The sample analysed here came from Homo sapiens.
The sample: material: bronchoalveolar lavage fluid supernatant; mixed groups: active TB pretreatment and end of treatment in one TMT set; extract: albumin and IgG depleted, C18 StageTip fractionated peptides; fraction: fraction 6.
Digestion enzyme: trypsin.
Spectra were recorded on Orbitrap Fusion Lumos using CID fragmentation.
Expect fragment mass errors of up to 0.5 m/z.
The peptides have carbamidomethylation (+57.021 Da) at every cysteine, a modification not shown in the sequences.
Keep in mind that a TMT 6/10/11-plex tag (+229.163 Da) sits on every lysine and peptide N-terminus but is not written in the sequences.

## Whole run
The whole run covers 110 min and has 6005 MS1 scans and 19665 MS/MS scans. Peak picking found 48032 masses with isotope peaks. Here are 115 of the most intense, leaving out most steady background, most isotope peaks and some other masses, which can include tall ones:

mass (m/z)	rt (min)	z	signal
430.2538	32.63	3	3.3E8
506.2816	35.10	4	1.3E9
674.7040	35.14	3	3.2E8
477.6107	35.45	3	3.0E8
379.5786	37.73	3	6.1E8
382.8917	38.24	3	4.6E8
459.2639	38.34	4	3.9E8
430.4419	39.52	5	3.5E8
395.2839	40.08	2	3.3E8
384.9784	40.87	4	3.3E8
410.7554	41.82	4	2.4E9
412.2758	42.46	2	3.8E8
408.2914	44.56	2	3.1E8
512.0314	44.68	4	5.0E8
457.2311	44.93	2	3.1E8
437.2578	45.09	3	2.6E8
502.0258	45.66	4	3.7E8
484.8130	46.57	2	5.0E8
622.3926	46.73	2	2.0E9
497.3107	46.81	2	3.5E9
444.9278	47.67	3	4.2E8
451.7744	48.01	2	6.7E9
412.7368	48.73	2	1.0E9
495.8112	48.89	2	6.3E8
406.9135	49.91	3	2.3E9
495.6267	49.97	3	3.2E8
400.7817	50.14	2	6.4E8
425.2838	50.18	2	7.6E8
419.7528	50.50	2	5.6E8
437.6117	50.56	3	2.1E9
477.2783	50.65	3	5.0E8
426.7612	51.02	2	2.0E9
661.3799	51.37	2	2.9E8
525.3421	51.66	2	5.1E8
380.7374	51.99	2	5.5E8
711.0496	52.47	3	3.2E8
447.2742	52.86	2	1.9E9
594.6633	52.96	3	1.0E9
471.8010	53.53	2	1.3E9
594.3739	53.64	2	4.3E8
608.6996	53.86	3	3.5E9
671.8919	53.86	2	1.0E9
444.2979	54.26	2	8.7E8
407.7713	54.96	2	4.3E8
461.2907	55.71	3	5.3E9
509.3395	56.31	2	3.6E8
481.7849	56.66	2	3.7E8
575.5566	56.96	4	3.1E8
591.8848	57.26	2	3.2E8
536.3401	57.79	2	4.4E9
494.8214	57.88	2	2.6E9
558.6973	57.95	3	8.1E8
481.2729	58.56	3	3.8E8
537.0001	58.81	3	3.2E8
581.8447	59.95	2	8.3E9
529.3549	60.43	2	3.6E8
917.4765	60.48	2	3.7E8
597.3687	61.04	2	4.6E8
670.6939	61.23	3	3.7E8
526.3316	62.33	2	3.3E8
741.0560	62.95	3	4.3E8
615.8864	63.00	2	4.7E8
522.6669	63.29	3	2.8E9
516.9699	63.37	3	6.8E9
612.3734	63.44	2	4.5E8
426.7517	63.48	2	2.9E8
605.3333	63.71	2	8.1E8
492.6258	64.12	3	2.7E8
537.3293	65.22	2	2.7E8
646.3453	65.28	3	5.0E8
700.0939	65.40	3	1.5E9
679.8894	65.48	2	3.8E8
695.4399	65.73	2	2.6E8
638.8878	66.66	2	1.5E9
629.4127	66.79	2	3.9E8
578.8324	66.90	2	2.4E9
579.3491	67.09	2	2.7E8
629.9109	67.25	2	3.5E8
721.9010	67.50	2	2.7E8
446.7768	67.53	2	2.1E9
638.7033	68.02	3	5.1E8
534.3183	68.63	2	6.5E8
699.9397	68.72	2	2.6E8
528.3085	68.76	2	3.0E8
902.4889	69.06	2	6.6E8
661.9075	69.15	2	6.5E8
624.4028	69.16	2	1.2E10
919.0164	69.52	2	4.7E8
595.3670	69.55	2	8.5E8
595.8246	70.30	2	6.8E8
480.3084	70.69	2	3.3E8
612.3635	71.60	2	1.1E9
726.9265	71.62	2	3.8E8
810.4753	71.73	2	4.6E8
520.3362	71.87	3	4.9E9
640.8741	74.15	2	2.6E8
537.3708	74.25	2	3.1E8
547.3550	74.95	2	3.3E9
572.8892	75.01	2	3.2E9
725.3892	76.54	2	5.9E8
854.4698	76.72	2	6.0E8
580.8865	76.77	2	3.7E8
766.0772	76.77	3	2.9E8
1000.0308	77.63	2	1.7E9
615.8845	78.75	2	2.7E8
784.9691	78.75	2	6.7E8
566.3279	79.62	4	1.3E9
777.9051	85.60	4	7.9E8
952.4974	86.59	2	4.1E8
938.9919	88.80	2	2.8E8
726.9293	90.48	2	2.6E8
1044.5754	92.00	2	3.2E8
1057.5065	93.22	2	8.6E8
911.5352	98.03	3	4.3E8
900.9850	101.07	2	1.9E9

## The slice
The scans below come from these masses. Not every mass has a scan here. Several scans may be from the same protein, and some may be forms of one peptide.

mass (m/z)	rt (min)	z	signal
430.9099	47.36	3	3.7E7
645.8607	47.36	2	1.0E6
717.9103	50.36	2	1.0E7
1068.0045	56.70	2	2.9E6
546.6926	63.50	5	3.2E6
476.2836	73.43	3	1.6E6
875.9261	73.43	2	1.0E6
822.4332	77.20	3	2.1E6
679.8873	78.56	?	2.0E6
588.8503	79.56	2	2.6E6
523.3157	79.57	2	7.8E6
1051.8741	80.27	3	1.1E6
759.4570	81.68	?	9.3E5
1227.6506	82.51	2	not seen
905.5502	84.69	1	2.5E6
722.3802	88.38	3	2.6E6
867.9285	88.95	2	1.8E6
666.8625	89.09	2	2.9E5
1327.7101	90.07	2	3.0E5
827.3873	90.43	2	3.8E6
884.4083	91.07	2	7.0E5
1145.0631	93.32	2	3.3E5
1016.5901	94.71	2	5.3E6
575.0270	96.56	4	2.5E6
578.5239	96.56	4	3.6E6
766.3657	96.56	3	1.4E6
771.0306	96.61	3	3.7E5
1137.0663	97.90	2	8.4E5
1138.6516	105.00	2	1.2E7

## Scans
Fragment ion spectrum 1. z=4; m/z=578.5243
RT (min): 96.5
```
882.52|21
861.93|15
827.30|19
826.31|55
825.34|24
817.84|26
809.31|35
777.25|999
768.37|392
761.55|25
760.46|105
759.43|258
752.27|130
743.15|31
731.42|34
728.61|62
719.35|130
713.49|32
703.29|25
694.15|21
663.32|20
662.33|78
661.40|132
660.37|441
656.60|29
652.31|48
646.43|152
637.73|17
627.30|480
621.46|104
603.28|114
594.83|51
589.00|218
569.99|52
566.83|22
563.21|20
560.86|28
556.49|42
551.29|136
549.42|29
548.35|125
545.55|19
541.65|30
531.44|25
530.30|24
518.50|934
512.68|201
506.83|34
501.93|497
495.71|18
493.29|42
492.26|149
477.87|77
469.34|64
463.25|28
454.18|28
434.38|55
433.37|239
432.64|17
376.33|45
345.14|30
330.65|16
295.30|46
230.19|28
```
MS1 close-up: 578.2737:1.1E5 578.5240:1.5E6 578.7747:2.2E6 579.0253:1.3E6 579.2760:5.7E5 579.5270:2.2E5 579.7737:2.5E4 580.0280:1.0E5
Suggested sequence: DFPAVPYSGWDFNDGK plus a calcium ion in place of two protons (+37.947 Da), site not determined
Certainty: 90%
Peak annotations:
345.14 b1
376.33 y1
433.37 y2
434.38 y2 13C
492.26 b2
493.29 b2 13C
530.30 y3-H2O
548.35 y3
549.42 y3 13C
603.28 y8^2
660.37 b4
661.40 b4 13C
719.35 y10-H2O^2
752.27 b11^2
759.43 b5
760.46 b5 13C
777.25 y11^2
825.34 b12^2
882.52 b13^2

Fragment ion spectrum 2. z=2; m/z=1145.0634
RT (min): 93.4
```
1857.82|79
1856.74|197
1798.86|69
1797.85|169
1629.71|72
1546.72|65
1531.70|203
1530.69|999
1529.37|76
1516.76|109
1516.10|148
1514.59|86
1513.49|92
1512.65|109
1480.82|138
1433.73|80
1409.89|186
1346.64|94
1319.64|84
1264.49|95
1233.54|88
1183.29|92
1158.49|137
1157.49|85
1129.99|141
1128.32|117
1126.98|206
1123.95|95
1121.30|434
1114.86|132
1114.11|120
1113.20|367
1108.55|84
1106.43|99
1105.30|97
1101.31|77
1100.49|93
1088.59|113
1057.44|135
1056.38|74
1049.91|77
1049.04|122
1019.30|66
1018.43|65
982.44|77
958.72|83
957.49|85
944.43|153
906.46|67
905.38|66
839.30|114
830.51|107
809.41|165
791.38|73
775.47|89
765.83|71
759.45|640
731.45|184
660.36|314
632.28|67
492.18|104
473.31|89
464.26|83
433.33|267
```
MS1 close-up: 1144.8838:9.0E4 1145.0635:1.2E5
Against scan 1, this peptide measures about 21.96 Da lighter. The peaks in common include that scan's b2, b4, b5 and y2. Moved by the same mass, divided by the ion's charge: that scan's y11^2 to 765.83.
Suggested sequence: DFPAVPYSGW(+15.99)DFNDGK
Certainty: 75%
Lower-ranked matches: anything else - 25%
Peak annotations:
433.33 y2
464.26 a2
492.18 b2
632.28 a4
660.36 b4
731.45 a5
759.45 b5
765.83 y11^2
791.38 y5-H2O
809.41 y5
906.46 y6-H2O
1088.59 b8-H2O
1106.43 b8
1108.55 y7-H2O
1433.73 y10
1480.82 b11
1512.65 y11-H2O
1513.49 y11-H2O 13C
1530.69 y11
1531.70 y11 13C
1629.71 y12
1797.85 y14
1798.86 y14 13C
1856.74 b14
1857.82 b14 13C

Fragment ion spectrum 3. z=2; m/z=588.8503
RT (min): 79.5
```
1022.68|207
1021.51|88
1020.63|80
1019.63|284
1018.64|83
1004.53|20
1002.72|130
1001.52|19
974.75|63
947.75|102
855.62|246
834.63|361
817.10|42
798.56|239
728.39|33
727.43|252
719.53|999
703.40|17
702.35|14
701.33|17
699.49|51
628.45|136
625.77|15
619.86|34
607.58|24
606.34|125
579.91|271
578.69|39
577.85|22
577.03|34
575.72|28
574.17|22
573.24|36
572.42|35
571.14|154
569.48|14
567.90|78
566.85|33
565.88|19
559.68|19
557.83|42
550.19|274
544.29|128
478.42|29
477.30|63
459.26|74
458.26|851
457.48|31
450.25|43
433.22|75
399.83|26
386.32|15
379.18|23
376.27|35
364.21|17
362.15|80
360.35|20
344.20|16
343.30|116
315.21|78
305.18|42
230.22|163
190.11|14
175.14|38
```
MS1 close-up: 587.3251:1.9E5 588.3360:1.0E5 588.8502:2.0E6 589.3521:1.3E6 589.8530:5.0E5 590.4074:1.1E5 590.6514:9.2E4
Suggested sequence: IDIGVAGFR
Certainty: 99%
Peak annotations:
175.14 y1
305.18 y2-NH3
315.21 a1
343.30 b1
362.15 y3-NH3
379.18 y3
433.22 y4-NH3
450.25 y4
458.26 b2
459.26 b2 13C
571.14 b3
579.91 p-H2O^2
606.34 y6
628.45 b4
699.49 a5
719.53 y7
727.43 b5
728.39 b5 13C
798.56 b6
834.63 y8
855.62 b7
1002.72 b8

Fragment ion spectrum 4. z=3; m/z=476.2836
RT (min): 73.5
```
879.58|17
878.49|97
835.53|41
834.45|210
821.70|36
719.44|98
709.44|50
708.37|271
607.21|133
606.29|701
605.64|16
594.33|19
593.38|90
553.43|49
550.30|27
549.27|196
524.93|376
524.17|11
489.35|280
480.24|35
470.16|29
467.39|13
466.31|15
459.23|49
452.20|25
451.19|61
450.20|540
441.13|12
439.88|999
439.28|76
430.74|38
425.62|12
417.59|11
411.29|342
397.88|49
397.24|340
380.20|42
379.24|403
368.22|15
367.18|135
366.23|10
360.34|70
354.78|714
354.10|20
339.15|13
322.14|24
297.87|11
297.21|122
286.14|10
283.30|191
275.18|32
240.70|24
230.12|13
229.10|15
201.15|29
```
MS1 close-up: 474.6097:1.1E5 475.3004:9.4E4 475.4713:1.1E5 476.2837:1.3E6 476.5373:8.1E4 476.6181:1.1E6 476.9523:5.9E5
Against scan 3, the neutral mass is about 250.14 Da heavier. Shared peaks include that scan's y3, y4, y6, y7 and y8. Moved by the same mass: scan 3's b1 to 593.38 (b3 here), b2 to 708.37 (b4 here), b4 to 878.49 (b6 here).
Suggested sequence: HLIDIGVAGFR
Certainty: 99%
Peak annotations:
240.70 b2^2
275.18 y5^2
297.21 b3^2
322.14 y2
354.78 b4^2
360.34 y7^2
367.18 b1
368.22 b1 13C
379.24 y3
380.20 y3 13C
411.29 b5^2
430.74 b6-H2O^2
439.88 b6^2
450.20 y4
451.19 y4 13C
480.24 b2
489.35 b7^2
524.93 b8^2
549.27 y5
550.30 y5 13C
553.43 b9^2
593.38 b3
594.33 b3 13C
606.29 y6
607.21 y6 13C
708.37 b4
709.44 b4 13C
719.44 y7
834.45 y8
835.53 y8 13C
878.49 b6
879.58 b6 13C

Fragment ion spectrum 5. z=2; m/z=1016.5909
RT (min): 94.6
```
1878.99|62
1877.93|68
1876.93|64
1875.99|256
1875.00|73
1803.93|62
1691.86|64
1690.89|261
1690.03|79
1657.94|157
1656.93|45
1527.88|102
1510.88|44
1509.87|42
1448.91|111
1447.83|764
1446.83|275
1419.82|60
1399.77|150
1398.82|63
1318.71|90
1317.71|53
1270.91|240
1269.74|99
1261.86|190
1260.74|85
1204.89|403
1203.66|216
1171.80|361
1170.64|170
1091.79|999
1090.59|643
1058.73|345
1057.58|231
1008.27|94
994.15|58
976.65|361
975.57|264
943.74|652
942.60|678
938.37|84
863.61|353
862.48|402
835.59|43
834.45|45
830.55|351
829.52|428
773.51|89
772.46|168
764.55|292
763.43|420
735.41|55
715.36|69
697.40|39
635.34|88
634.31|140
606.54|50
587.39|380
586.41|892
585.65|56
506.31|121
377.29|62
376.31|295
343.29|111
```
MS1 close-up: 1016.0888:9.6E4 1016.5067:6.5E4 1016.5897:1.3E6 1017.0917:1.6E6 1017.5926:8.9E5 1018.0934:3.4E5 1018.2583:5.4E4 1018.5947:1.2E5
Suggested sequence: IYQEVIDLGGEPIK
Certainty: 99%
Peak annotations:
343.29 b1
376.31 y1
377.29 y1 13C
506.31 b2
586.41 y3
587.39 y3 13C
606.54 a3
634.31 b3
697.40 y4-H2O
715.36 y4
735.41 a4
763.43 b4
772.46 y5
773.51 y5 13C
829.52 y6
834.45 a5
862.48 b5
942.60 y7
975.57 b6
1057.58 y8
1090.59 b7
1170.64 y9
1203.66 b8
1260.74 b9
1269.74 y10
1317.71 b10
1398.82 y11
1446.83 b11
1509.87 y12-NH3
1510.88 y12-NH3 13C
1656.93 b13
1690.03 y13

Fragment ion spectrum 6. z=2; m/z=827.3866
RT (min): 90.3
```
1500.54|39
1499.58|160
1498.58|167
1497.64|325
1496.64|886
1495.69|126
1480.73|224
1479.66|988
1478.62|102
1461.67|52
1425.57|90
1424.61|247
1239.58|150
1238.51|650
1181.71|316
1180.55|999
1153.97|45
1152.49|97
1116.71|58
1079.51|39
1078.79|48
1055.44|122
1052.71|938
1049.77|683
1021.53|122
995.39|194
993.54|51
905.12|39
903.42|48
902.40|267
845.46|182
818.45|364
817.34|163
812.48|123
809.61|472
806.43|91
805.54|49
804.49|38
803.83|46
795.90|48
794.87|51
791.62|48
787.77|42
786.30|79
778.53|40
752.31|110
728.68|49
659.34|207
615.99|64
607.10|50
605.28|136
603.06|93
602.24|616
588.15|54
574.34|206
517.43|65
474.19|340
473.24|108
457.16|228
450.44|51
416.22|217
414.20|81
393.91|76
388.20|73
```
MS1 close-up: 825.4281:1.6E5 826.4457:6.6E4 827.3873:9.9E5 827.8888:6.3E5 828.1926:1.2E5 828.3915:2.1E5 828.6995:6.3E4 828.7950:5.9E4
Suggested sequence: WGEGWGFMPSDR
Certainty: 99%
Peak annotations:
388.20 a1
416.22 b1
457.16 y4-NH3
473.24 b2
474.19 y4
574.34 a3
588.15 y5-NH3
602.24 b3
603.06 b3 13C
605.28 y5
659.34 b4
752.31 y6
809.61 y7
817.34 a5
818.45 p-H2O^2
845.46 b5
902.40 b6
903.42 b6 13C
995.39 y8
1021.53 a7
1052.71 y9
1180.55 b8
1181.71 b8 13C
1238.51 y11
1239.58 y11 13C
1461.67 b11-H2O
1479.66 b11
1480.73 b11 13C

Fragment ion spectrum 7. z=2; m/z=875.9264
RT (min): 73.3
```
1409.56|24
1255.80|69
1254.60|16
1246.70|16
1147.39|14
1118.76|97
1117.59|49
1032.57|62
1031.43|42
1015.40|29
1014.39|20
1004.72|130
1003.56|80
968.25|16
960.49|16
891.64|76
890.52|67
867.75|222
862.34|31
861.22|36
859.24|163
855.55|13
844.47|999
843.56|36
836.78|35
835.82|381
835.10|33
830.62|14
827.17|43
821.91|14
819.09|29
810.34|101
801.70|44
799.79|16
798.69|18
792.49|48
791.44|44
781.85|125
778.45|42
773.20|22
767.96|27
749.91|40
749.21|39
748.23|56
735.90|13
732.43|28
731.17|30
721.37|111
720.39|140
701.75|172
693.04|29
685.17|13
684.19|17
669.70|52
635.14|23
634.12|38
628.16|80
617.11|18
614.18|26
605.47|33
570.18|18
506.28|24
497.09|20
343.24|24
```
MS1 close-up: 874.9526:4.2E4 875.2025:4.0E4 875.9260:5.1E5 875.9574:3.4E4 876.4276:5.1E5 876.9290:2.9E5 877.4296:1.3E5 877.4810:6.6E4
Suggested sequence: IYVDAVINHM(+15.99)CGN
Certainty: 99%
Peak annotations:
343.24 b1
497.09 y4
506.28 b2
605.47 b3
628.16 b9^2
634.12 y5
701.75 b10^2
720.39 b4
731.17 y6-NH3
748.23 y6
781.85 b11^2
791.44 b5
810.34 b12^2
861.22 y7
867.75 p-NH3^2
890.52 b6
1003.56 b7
1031.43 y9
1117.59 b8

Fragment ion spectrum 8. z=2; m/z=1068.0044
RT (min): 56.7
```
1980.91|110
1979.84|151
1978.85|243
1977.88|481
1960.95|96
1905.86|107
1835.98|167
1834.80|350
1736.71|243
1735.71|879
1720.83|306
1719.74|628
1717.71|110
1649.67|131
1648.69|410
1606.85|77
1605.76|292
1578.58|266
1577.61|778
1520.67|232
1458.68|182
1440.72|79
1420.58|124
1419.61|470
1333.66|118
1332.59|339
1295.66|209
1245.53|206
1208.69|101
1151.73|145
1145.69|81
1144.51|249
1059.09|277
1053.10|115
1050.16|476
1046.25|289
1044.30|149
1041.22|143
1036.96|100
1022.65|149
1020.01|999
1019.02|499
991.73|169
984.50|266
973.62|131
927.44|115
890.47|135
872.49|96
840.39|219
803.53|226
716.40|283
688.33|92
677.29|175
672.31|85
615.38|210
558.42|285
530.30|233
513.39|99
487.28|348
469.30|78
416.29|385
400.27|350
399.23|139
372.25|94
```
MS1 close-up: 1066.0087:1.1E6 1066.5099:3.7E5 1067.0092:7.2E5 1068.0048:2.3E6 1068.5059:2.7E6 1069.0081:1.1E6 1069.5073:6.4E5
Suggested sequence: AVSAGTSSTCGSYFNPGSR
Certainty: 99%
Peak annotations:
372.25 a2
399.23 y4-NH3
400.27 b2
416.29 y4
469.30 b3-H2O
487.28 b3
530.30 y5
558.42 b4
615.38 b5
677.29 y6
688.33 a6
716.40 b6
803.53 b7
840.39 y7
872.49 b8-H2O
890.47 b8
927.44 y8
984.50 y9
1059.09 p-H2O^2
1144.51 y10
1145.69 y10 13C
1208.69 b11
1245.53 y11
1295.66 b12
1332.59 y12
1333.66 y12 13C
1419.61 y13
1420.58 y13 13C
1440.72 b13-H2O
1458.68 b13
1520.67 y14
1577.61 y15
1578.58 y15 13C
1605.76 b14
1606.85 b14 13C
1648.69 y16
1649.67 y16 13C
1717.71 y17-H2O
1719.74 b15
1720.83 b15 13C
1735.71 y17
1736.71 y17 13C
1834.80 y18
1835.98 y18 13C
1960.95 b18

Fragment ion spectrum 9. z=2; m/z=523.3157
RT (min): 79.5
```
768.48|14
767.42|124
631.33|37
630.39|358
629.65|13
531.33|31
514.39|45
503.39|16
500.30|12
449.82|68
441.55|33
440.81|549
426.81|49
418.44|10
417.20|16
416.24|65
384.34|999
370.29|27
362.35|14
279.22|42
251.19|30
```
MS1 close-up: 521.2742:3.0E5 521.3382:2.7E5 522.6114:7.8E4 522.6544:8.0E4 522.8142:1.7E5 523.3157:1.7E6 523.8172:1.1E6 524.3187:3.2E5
Suggested sequence: TSIVHLF
Certainty: 99%
Peak annotations:
279.22 y2
384.34 b5^2
416.24 y3
417.20 y3 13C
440.81 b6^2
531.33 b3
630.39 b4
631.33 b4 13C
767.42 b5
768.48 b5 13C

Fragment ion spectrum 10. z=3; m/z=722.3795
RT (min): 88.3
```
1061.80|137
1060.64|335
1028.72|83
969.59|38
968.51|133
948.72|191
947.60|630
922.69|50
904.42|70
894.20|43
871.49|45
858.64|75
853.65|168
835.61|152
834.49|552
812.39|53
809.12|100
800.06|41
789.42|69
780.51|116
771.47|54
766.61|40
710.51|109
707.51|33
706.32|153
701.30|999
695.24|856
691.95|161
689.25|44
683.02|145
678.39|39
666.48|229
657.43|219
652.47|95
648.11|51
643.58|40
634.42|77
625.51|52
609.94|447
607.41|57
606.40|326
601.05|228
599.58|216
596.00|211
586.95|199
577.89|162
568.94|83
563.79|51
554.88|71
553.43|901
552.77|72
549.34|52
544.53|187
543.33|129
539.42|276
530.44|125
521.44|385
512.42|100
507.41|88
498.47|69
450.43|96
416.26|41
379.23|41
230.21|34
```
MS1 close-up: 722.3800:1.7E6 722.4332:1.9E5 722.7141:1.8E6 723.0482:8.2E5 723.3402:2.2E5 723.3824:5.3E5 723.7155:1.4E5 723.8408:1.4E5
Compared with scan 4, this peptide measures about 738.29 Da heavier. The peaks in common include that scan's y3, y4, y5, y6 and y8. Moved by the same mass, divided by the ion's charge: scan 4's b2^2 to 609.94 (b8^2 here), b3^2 to 666.48 (b9^2 here), b5^2 to 780.51 (b11^2 here), b6^2 to 809.12 (b12^2 here), b7^2 to 858.64 (b13^2 here).
Suggested sequence: IAEYM(+15.99)N(+0.98)HLIDIGVAGFR
Certainty: 98%
Peak annotations:
379.23 y3
450.43 y4
543.33 b3
549.34 y5
553.43 b7^2
599.58 y11^2
601.05 b8-H2O^2
606.40 y6
607.41 y6 13C
609.94 b8^2
666.48 b9^2
706.32 b4
707.51 b4 13C
771.47 b11-H2O^2
780.51 b11^2
800.06 b12-H2O^2
809.12 b12^2
834.49 y8
835.61 y8 13C
858.64 b13^2
894.20 b14^2
922.69 b15^2
947.60 y9
948.72 y9 13C
968.51 b6
969.59 b6 13C
1060.64 y10
1061.80 y10 13C

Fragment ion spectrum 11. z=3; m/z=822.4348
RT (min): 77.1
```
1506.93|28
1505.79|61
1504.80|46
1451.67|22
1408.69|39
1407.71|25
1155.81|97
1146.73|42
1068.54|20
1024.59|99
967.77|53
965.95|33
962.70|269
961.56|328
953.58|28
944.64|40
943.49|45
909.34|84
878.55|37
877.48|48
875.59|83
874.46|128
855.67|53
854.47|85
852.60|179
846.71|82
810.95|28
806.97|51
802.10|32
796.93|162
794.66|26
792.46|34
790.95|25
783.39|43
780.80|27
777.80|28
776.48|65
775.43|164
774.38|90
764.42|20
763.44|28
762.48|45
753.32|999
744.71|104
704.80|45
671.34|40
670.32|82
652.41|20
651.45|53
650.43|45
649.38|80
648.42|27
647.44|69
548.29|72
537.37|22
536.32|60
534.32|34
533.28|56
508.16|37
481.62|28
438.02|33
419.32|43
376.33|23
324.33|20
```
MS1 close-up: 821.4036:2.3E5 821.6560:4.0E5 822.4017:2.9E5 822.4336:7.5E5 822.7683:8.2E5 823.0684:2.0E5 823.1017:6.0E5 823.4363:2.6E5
Suggested sequence: GFGGVQVSPPNENVAIHNPFR
Certainty: 99%
Peak annotations:
419.32 y3
533.28 y4
548.29 b4
647.44 b5
648.42 b5 13C
670.32 y5
671.34 y5 13C
753.32 y13^2
775.43 b6
776.48 b6 13C
783.39 y6
854.47 y7
874.46 b7
875.59 b7 13C
943.49 b8-H2O
953.58 y8
961.56 b8
1155.81 b10
1407.71 y12
1504.80 y13

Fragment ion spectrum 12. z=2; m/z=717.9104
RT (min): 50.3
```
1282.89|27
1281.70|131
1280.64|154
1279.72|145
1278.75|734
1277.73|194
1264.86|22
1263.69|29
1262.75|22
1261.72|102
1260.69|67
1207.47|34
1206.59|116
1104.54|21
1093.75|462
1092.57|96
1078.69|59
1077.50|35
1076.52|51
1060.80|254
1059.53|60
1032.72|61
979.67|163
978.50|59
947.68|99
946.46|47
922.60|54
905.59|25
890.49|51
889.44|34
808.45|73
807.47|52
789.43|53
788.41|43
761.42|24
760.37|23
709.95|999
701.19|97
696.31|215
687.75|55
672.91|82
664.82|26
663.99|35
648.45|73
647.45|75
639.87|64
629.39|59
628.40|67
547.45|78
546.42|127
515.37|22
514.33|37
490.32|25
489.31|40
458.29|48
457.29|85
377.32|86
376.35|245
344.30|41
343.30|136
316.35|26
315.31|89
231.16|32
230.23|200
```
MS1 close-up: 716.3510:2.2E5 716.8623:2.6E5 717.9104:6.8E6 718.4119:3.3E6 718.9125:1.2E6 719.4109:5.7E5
Suggested sequence: INGNCTGIK
Certainty: 99%
Peak annotations:
315.31 a1
343.30 b1
376.35 y1
377.32 y1 13C
457.29 b2
489.31 y2
514.33 b3
546.42 y3
628.40 b4
647.45 y4
788.41 b5
789.43 y5-H2O
807.47 y5
889.44 b6
946.46 b7
978.50 y7
1059.53 b8
1092.57 y8

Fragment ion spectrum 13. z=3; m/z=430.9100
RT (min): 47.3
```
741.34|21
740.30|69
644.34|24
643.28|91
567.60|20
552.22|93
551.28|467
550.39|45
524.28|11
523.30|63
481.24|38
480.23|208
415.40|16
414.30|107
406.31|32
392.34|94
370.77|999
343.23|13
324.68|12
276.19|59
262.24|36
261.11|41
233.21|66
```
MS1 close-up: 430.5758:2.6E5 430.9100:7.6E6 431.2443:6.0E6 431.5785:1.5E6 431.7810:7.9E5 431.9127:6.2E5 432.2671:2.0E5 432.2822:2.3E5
Suggested sequence: LAHPYGFTR
Certainty: 99%
Peak annotations:
343.23 b1
370.77 y6^2
414.30 b2
415.40 b2 13C
480.23 y4
481.24 y4 13C
523.30 a3
551.28 b3
552.22 b3 13C
643.28 y5
644.34 y5 13C
740.30 y6
741.34 y6 13C

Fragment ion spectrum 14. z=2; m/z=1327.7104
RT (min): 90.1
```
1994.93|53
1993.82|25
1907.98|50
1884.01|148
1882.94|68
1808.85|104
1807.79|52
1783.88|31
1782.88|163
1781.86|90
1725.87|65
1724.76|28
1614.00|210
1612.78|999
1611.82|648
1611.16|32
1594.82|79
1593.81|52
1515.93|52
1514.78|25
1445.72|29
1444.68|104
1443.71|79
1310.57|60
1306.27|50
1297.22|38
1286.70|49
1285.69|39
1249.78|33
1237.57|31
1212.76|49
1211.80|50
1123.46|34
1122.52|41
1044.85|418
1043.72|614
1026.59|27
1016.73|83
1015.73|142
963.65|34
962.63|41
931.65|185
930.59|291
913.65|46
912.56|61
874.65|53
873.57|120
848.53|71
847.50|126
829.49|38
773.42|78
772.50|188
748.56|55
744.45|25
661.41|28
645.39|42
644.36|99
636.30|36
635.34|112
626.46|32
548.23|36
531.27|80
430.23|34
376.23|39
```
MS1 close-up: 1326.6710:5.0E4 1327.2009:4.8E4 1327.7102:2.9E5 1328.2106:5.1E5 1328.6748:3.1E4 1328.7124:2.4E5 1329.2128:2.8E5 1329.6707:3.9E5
Suggested sequence: SLTLQTGLPAGTYCDVISGDK
Certainty: 99%
Peak annotations:
376.23 y1
430.23 b2
531.27 b3 or y3-NH3
548.23 y3
626.46 b4-H2O
635.34 y4
636.30 y4 13C
644.36 b4
645.39 b4 13C
744.45 a5
748.56 y5
772.50 b5
773.42 b5 13C
829.49 y6-H2O
847.50 y6
848.53 y6 13C
873.57 b6
874.65 b6 13C
912.56 b7-H2O
930.59 b7
931.65 b7 13C
962.63 y7
1015.73 a8
1026.59 b8-NH3
1043.72 b8
1044.85 b8 13C
1122.52 y8
1123.46 y8 13C
1211.80 b10
1285.69 y9
1443.71 y11
1515.93 b13-NH3
1593.81 y13-H2O
1594.82 y13-NH3
1611.82 y13
1724.76 y14
1781.86 y15
1807.79 b15
1882.94 y16

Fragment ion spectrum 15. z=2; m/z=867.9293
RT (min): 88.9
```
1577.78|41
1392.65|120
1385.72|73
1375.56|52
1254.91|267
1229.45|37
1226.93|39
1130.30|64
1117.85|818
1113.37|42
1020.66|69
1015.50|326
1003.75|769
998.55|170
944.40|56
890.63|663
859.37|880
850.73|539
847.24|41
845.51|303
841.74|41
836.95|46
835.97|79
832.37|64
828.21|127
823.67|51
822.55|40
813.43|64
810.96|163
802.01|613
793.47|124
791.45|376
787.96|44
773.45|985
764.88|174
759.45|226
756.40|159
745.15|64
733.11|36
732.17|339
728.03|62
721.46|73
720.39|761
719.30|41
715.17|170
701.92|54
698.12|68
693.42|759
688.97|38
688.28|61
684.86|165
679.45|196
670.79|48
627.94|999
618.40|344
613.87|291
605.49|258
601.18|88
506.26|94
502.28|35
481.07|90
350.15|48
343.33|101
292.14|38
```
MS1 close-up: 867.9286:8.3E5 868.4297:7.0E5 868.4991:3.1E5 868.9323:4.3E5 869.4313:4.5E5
Relative to scan 7, the neutral mass is about 15.99 Da lighter. The peaks in common include scan 7's b2, b3, b4, b5, b6, b7, b8 and b9^2. Moved by the same mass, divided by the ion's charge: scan 7's b10^2 to 693.42, b12^2 to 802.01, y4 to 481.07, y5 to 618.40, y6 to 732.17.
Suggested sequence: IYVDAVINHMCGN
Certainty: 99%
Peak annotations:
343.33 b1
350.15 y3
481.07 y4
506.26 b2
601.18 y5-NH3
605.49 b3
618.40 y5
627.94 b9^2
693.42 b10^2
720.39 b4
721.46 b4 13C
732.17 y6
733.11 y6 13C
773.45 b5-H2O or b11^2
791.45 b5
802.01 b12^2
845.51 y7
859.37 p-H2O^2
890.63 b6
944.40 y8
998.55 y9-NH3
1003.75 b7
1015.50 y9
1117.85 b8
1226.93 a9
1229.45 y11
1254.91 b9
1375.56 y12-NH3
1385.72 b10
1392.65 y12

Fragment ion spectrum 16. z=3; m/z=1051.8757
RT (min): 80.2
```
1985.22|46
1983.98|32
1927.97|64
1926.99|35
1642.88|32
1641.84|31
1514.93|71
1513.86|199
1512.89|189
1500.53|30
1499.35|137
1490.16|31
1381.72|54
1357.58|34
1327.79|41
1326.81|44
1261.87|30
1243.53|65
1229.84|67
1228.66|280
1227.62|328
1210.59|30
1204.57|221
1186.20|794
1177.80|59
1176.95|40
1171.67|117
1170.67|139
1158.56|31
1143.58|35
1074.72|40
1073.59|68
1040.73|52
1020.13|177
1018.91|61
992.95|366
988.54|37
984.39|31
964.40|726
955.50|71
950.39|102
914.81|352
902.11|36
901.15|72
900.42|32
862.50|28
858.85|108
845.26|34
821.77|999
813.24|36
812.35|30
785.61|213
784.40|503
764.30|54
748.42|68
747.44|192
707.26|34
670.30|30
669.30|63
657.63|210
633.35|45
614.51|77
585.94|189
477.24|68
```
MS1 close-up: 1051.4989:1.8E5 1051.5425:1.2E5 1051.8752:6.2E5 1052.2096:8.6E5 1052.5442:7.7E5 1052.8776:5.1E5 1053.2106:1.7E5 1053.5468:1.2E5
Suggested sequence: YFEN(+0.98)GKDVNDWVGPPNDNGVTK
Certainty: 95%
Peak annotations:
477.24 y2
585.94 y9^2
614.51 y10^2
633.35 y4
657.63 b7^2
669.30 b3
670.30 b3 13C
747.44 y5
748.42 y5 13C
784.40 b4
821.77 b10^2
862.50 y6
914.81 b11^2
964.40 b12^2
992.95 b13^2
1073.59 y8
1074.72 y8 13C
1170.67 y9
1171.67 y9 13C
1204.57 b17^2
1210.59 y10-NH3
1227.62 y10
1228.66 y10 13C
1326.81 y11
1327.79 y11 13C
1512.89 y12
1513.86 y12 13C
1641.84 b10
1642.88 b10 13C
1926.99 b12
1983.98 b13

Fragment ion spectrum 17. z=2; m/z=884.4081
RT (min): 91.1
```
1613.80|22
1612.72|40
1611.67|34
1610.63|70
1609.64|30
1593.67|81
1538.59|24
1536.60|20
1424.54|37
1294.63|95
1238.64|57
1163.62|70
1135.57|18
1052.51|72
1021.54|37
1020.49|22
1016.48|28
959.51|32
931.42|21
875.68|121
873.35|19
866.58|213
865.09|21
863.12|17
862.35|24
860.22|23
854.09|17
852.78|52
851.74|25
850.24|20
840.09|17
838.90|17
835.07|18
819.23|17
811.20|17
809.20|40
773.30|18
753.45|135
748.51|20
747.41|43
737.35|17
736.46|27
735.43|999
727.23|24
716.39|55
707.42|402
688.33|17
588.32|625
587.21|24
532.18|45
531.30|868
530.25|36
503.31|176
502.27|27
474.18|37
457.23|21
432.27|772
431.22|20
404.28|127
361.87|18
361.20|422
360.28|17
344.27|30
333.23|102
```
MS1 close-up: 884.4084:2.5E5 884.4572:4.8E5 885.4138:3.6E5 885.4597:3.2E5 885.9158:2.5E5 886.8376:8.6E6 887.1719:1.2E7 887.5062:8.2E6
Against scan 6, the neutral mass is about 114.04 Da heavier. Recurring here: that scan's y4, y9 and y11. Moved by the same mass: that scan's b1 to 530.25 (b2 here), b3 to 716.39 (b4 here), b5 to 959.51 (b6 here), b6 to 1016.48 (b7 here), b8 to 1294.63 (b9 here).
Suggested sequence: NWGEGWGFMPSDR
Certainty: 99%
Peak annotations:
344.27 b1
457.23 y4-NH3
474.18 y4
502.27 a2
530.25 b2
588.32 y5-NH3
716.39 b4
735.43 y6-NH3
736.46 y6-NH3 13C
875.68 p-H2O^2
931.42 a6
959.51 b6
1016.48 b7
1052.51 y9
1163.62 b8
1238.64 y11
1294.63 b9
1424.54 y12
1593.67 b12

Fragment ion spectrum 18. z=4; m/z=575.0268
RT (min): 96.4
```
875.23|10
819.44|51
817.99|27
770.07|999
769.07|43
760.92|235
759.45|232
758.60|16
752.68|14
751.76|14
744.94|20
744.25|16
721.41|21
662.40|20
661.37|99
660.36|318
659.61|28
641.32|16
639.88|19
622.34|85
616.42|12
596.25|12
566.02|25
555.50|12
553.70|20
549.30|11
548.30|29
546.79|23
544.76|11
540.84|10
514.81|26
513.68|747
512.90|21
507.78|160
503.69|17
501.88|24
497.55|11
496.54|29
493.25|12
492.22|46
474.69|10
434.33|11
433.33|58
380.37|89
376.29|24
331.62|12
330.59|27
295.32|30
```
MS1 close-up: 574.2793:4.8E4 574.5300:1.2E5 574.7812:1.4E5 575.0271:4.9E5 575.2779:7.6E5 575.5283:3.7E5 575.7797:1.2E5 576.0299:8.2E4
Against scan 1, the neutral mass is about 13.99 Da lighter. The peaks in common include that scan's b2, b4, b5, y1, y2 and y3. Moved by the same mass, divided by the ion's charge: that scan's y11^2 to 770.07.
Suggested sequence: DFPAVPYSGWDFNDGK plus an aluminium ion in place of three protons (+23.958 Da), site not determined
Certainty: 90%
Peak annotations:
376.29 y1
380.37 b5^2
433.33 y2
434.33 y2 13C
492.22 b2
493.25 b2 13C
548.30 y3
549.30 y3 13C
660.36 b4
661.37 b4 13C
721.41 y10^2
759.45 b5
760.92 y11-H2O^2
770.07 y11^2
819.44 y12^2

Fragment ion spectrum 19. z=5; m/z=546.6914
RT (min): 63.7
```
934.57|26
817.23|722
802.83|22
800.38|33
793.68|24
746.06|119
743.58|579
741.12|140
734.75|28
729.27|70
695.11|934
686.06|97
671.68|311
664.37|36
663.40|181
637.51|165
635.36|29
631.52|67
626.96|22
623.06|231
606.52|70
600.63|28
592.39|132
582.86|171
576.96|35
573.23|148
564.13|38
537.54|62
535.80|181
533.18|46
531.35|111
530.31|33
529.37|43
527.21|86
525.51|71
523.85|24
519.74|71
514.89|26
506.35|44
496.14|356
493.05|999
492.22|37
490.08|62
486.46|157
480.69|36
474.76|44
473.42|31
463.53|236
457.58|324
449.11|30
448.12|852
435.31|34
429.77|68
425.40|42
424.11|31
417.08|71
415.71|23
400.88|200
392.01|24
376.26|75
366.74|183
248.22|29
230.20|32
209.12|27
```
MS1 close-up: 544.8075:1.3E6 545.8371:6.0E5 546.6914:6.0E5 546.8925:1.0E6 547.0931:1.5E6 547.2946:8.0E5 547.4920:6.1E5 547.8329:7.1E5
Suggested sequence: AHFSISNSAEDPFIAIHAESK
Certainty: 99%
Peak annotations:
376.26 y1
400.88 y5^2
448.12 y10^3
457.58 y6^2
463.53 y2
486.46 y11^3
493.05 y7^2
573.23 b9^2
592.39 y3
623.06 y9^2
637.51 b10^2
663.40 y4
664.37 y4 13C
671.68 y10^2
686.06 b11-H2O^2
695.11 b11^2
743.58 b12^2
793.68 y12^2
800.38 y5
817.23 b13^2

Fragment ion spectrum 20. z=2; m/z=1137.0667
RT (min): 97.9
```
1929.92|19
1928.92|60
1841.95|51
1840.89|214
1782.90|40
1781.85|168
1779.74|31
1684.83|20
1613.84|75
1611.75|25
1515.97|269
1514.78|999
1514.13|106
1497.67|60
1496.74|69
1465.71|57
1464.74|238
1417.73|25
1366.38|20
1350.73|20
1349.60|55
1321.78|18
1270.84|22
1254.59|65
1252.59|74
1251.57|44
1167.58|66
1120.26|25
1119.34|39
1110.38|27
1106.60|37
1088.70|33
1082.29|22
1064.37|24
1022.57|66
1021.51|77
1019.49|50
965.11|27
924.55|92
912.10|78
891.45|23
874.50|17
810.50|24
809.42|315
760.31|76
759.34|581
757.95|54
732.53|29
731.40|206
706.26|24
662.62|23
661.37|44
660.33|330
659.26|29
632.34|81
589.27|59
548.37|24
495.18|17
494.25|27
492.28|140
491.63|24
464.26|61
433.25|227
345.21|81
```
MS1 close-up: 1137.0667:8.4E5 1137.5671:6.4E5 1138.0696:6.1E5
Compared with scan 18, this peptide measures about 23.96 Da lighter. Shared peaks include that scan's b2, b4, b5, y2 and y3. Moved by the same mass, divided by the ion's charge: scan 18's y11^2 to 757.95.
Suggested sequence: DFPAVPYSGWDFNDGK
Certainty: 99%
Peak annotations:
345.21 b1
433.25 y2
464.26 a2
492.28 b2
548.37 y3
589.27 b3
632.34 a4
660.33 b4
661.37 b4 13C
731.40 a5
757.95 y11^2
759.34 b5
760.31 b5 13C
809.42 y5
810.50 y5 13C
891.45 y14^2
924.55 y6
965.11 y15^2
1019.49 b7
1088.70 b8-H2O
1106.60 b8
1167.58 y8
1254.59 y9
1349.60 b10
1350.73 b10 13C
1417.73 y10
1464.74 b11
1465.71 b11 13C
1496.74 y11-H2O
1514.78 y11
1515.97 y11 13C
1611.75 b12
1613.84 y12
1684.83 y13
1781.85 y14
1782.90 y14 13C
1840.89 b14
1841.95 b14 13C
1928.92 y15
1929.92 y15 13C

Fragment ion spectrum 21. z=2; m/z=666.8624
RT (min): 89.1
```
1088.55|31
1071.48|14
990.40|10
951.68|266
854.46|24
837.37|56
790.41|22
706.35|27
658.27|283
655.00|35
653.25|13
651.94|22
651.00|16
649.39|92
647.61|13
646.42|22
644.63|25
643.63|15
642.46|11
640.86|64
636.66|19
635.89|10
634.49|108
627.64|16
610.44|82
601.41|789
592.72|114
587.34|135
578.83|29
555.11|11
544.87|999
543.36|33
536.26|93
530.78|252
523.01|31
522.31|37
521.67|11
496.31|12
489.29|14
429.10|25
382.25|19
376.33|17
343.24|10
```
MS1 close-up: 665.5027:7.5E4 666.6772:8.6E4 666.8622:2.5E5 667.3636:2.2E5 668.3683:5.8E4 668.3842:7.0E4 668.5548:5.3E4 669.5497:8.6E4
Suggested sequence: IAEYMNHLI
Certainty: 99%
Peak annotations:
382.25 y3
536.26 b7-NH3^2 or b7-H2O^2
543.36 b3
544.87 b7^2
601.41 b8^2
706.35 b4
790.41 y6
837.37 b5
951.68 b6
1088.55 b7

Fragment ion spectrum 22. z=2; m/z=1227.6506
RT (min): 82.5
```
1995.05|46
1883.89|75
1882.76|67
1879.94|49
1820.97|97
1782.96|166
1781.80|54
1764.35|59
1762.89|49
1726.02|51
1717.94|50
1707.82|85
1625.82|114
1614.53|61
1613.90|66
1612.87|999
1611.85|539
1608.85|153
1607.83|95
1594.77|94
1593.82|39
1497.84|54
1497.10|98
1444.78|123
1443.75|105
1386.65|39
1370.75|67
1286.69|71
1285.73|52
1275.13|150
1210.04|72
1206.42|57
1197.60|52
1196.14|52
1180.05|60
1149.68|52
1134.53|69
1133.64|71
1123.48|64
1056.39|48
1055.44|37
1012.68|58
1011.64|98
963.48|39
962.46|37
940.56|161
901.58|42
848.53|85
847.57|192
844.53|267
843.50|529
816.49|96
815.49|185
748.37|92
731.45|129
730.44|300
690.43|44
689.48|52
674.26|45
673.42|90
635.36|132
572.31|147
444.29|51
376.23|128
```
Relative to scan 14, the neutral mass is about 200.12 Da lighter. Recurring here: that scan's y4, y5, y6, y7, y9, y11, y13 and y15. Moved by the same mass: scan 14's b4 to 444.29 (b2 here), b5 to 572.31 (b3 here), b6 to 673.42 (b4 here), b7 to 730.44 (b5 here), b8 to 843.50 (b6 here).
Suggested sequence: TLQTGLPAGTYCDVISGDK
Certainty: 99%
Peak annotations:
376.23 y1
444.29 b2
572.31 b3
635.36 y4
673.42 b4
674.26 b4 13C
730.44 b5
748.37 y5
815.49 a6
843.50 b6
844.53 b6 13C
847.57 y6
848.53 y6 13C
940.56 b7
962.46 y7
1011.64 b8
1012.68 b8 13C
1285.73 y9
1386.65 y10
1443.75 y11
1497.84 y12-NH3
1593.82 y13-H2O
1594.77 y13-NH3
1607.83 b13
1611.85 y13
1707.82 y14-NH3
1781.80 y15

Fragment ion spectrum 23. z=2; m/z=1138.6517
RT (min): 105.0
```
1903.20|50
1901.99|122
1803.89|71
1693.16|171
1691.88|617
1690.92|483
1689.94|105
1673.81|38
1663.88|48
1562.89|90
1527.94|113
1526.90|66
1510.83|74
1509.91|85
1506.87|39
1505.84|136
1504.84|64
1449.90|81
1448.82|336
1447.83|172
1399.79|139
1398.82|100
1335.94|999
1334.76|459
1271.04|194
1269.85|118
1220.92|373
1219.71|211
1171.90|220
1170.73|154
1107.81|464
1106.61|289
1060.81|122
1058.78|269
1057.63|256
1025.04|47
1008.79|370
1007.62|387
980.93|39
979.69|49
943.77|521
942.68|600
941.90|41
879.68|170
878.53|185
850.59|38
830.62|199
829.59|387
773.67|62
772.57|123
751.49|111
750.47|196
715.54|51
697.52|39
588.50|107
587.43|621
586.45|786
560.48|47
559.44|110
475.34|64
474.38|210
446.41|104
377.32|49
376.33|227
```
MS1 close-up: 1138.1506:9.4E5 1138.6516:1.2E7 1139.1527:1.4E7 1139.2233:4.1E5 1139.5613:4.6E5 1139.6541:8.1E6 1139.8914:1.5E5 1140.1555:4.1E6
Relative to scan 5, the neutral mass is about 244.12 Da heavier. Recurring here: that scan's y5, y6, y7, y8, y9, y10, y11 and y13. Moved by the same mass: that scan's b2 to 750.47 (b4 here), b3 to 878.53 (b5 here), b4 to 1007.62 (b6 here), b5 to 1106.61 (b7 here), b6 to 1219.71 (b8 here).
Suggested sequence: PFIYQEVIDLGGEPIK
Certainty: 99%
Peak annotations:
376.33 y1
377.32 y1 13C
446.41 a2
474.38 b2
475.34 b2 13C
559.44 a3
586.45 y3
697.52 y4-H2O
715.54 y4
750.47 b4
751.49 b4 13C
772.57 y5
773.67 y5 13C
829.59 y6
830.62 y6 13C
850.59 a5
878.53 b5
942.68 y7
979.69 a6
1007.62 b6
1057.63 y8
1106.61 b7
1170.73 y9
1219.71 b8
1269.85 y10
1334.76 b9
1398.82 y11
1447.83 b10
1504.84 b11
1509.91 y12-NH3
1510.83 y12-NH3 13C
1526.90 y12
1673.81 b13-NH3
1689.94 y13
1690.92 b13
1691.88 b13 13C

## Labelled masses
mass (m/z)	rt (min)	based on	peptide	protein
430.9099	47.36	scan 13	LAHPYGFTR	AMY1A (or a close relative)
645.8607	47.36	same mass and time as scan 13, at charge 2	LAHPYGFTR	AMY1A (or a close relative)
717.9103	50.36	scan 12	INGNCTGIK	AMY1A (or a close relative)
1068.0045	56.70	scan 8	AVSAGTSSTCGSYFNPGSR	AMY1A (or a close relative)
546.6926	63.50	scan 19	AHFSISNSAEDPFIAIHAESK	AMY1A (or a close relative)
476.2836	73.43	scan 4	HLIDIGVAGFR	AMY1A (or a close relative)
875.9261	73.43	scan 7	IYVDAVINHM(+15.99)CGN	AMY1A (or a close relative)
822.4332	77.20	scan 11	GFGGVQVSPPNENVAIHNPFR	AMY1A (or a close relative)
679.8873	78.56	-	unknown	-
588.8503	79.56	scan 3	IDIGVAGFR	AMY1A (or a close relative)
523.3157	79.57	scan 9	TSIVHLF	AMY1A (or a close relative)
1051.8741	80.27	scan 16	YFEN(+0.98)GKDVNDWVGPPNDNGVTK	AMY1A
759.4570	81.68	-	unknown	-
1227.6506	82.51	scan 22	TLQTGLPAGTYCDVISGDK	AMY1A (or a close relative)
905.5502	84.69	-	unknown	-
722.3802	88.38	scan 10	IAEYM(+15.99)N(+0.98)HLIDIGVAGFR	AMY1A (or a close relative)
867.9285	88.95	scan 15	IYVDAVINHMCGN	AMY1A (or a close relative)
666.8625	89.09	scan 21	IAEYMNHLI	AMY1A (or a close relative)
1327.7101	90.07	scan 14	SLTLQTGLPAGTYCDVISGDK	AMY1A (or a close relative)
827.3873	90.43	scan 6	WGEGWGFMPSDR	AMY1A (or a close relative)
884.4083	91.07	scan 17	NWGEGWGFMPSDR	AMY1A (or a close relative)
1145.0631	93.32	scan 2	DFPAVPYSGW(+15.99)DFNDGK (uncertain)	AMY1A (or a close relative), if the peptide is right
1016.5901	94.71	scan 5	IYQEVIDLGGEPIK	AMY1A (or a close relative)
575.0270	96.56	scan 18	DFPAVPYSGWDFNDGK + an aluminium ion in place of three protons (+23.958 Da) (site open)	AMY1A (or a close relative)
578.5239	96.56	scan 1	DFPAVPYSGWDFNDGK with a calcium ion in place of two protons (+37.947 Da); the site is not settled	AMY1A (or a close relative)
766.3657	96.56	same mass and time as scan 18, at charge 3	DFPAVPYSGWDFNDGK plus an aluminium ion in place of three protons (+23.958 Da), site not determined	AMY1A (or a close relative)
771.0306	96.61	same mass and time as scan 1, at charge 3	DFPAVPYSGWDFNDGK and a calcium ion in place of two protons (+37.947 Da), position not fixed by the fragments	AMY1A (or a close relative)
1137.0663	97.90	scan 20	DFPAVPYSGWDFNDGK	AMY1A (or a close relative)
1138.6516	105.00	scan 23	PFIYQEVIDLGGEPIK	AMY1A (or a close relative)

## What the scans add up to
- Scans 1, 3, 4, 5, 6, 7, 8, 9, 10, 11, 12, 13, 14, 15, 16, 17, 18, 19, 20, 21, 22 and 23: 19 peptides of Alpha-amylase 1A (AMY1A, P0DUB6). These scans cover residues 26-32, 51-71, 108-155, 194-210, 243-258, 294-306, 344-352, 362-383, 452-481 and 490-510 of its 511 residues. 18 of the peptides could also come from a close relative. Scan 2 may belong here too.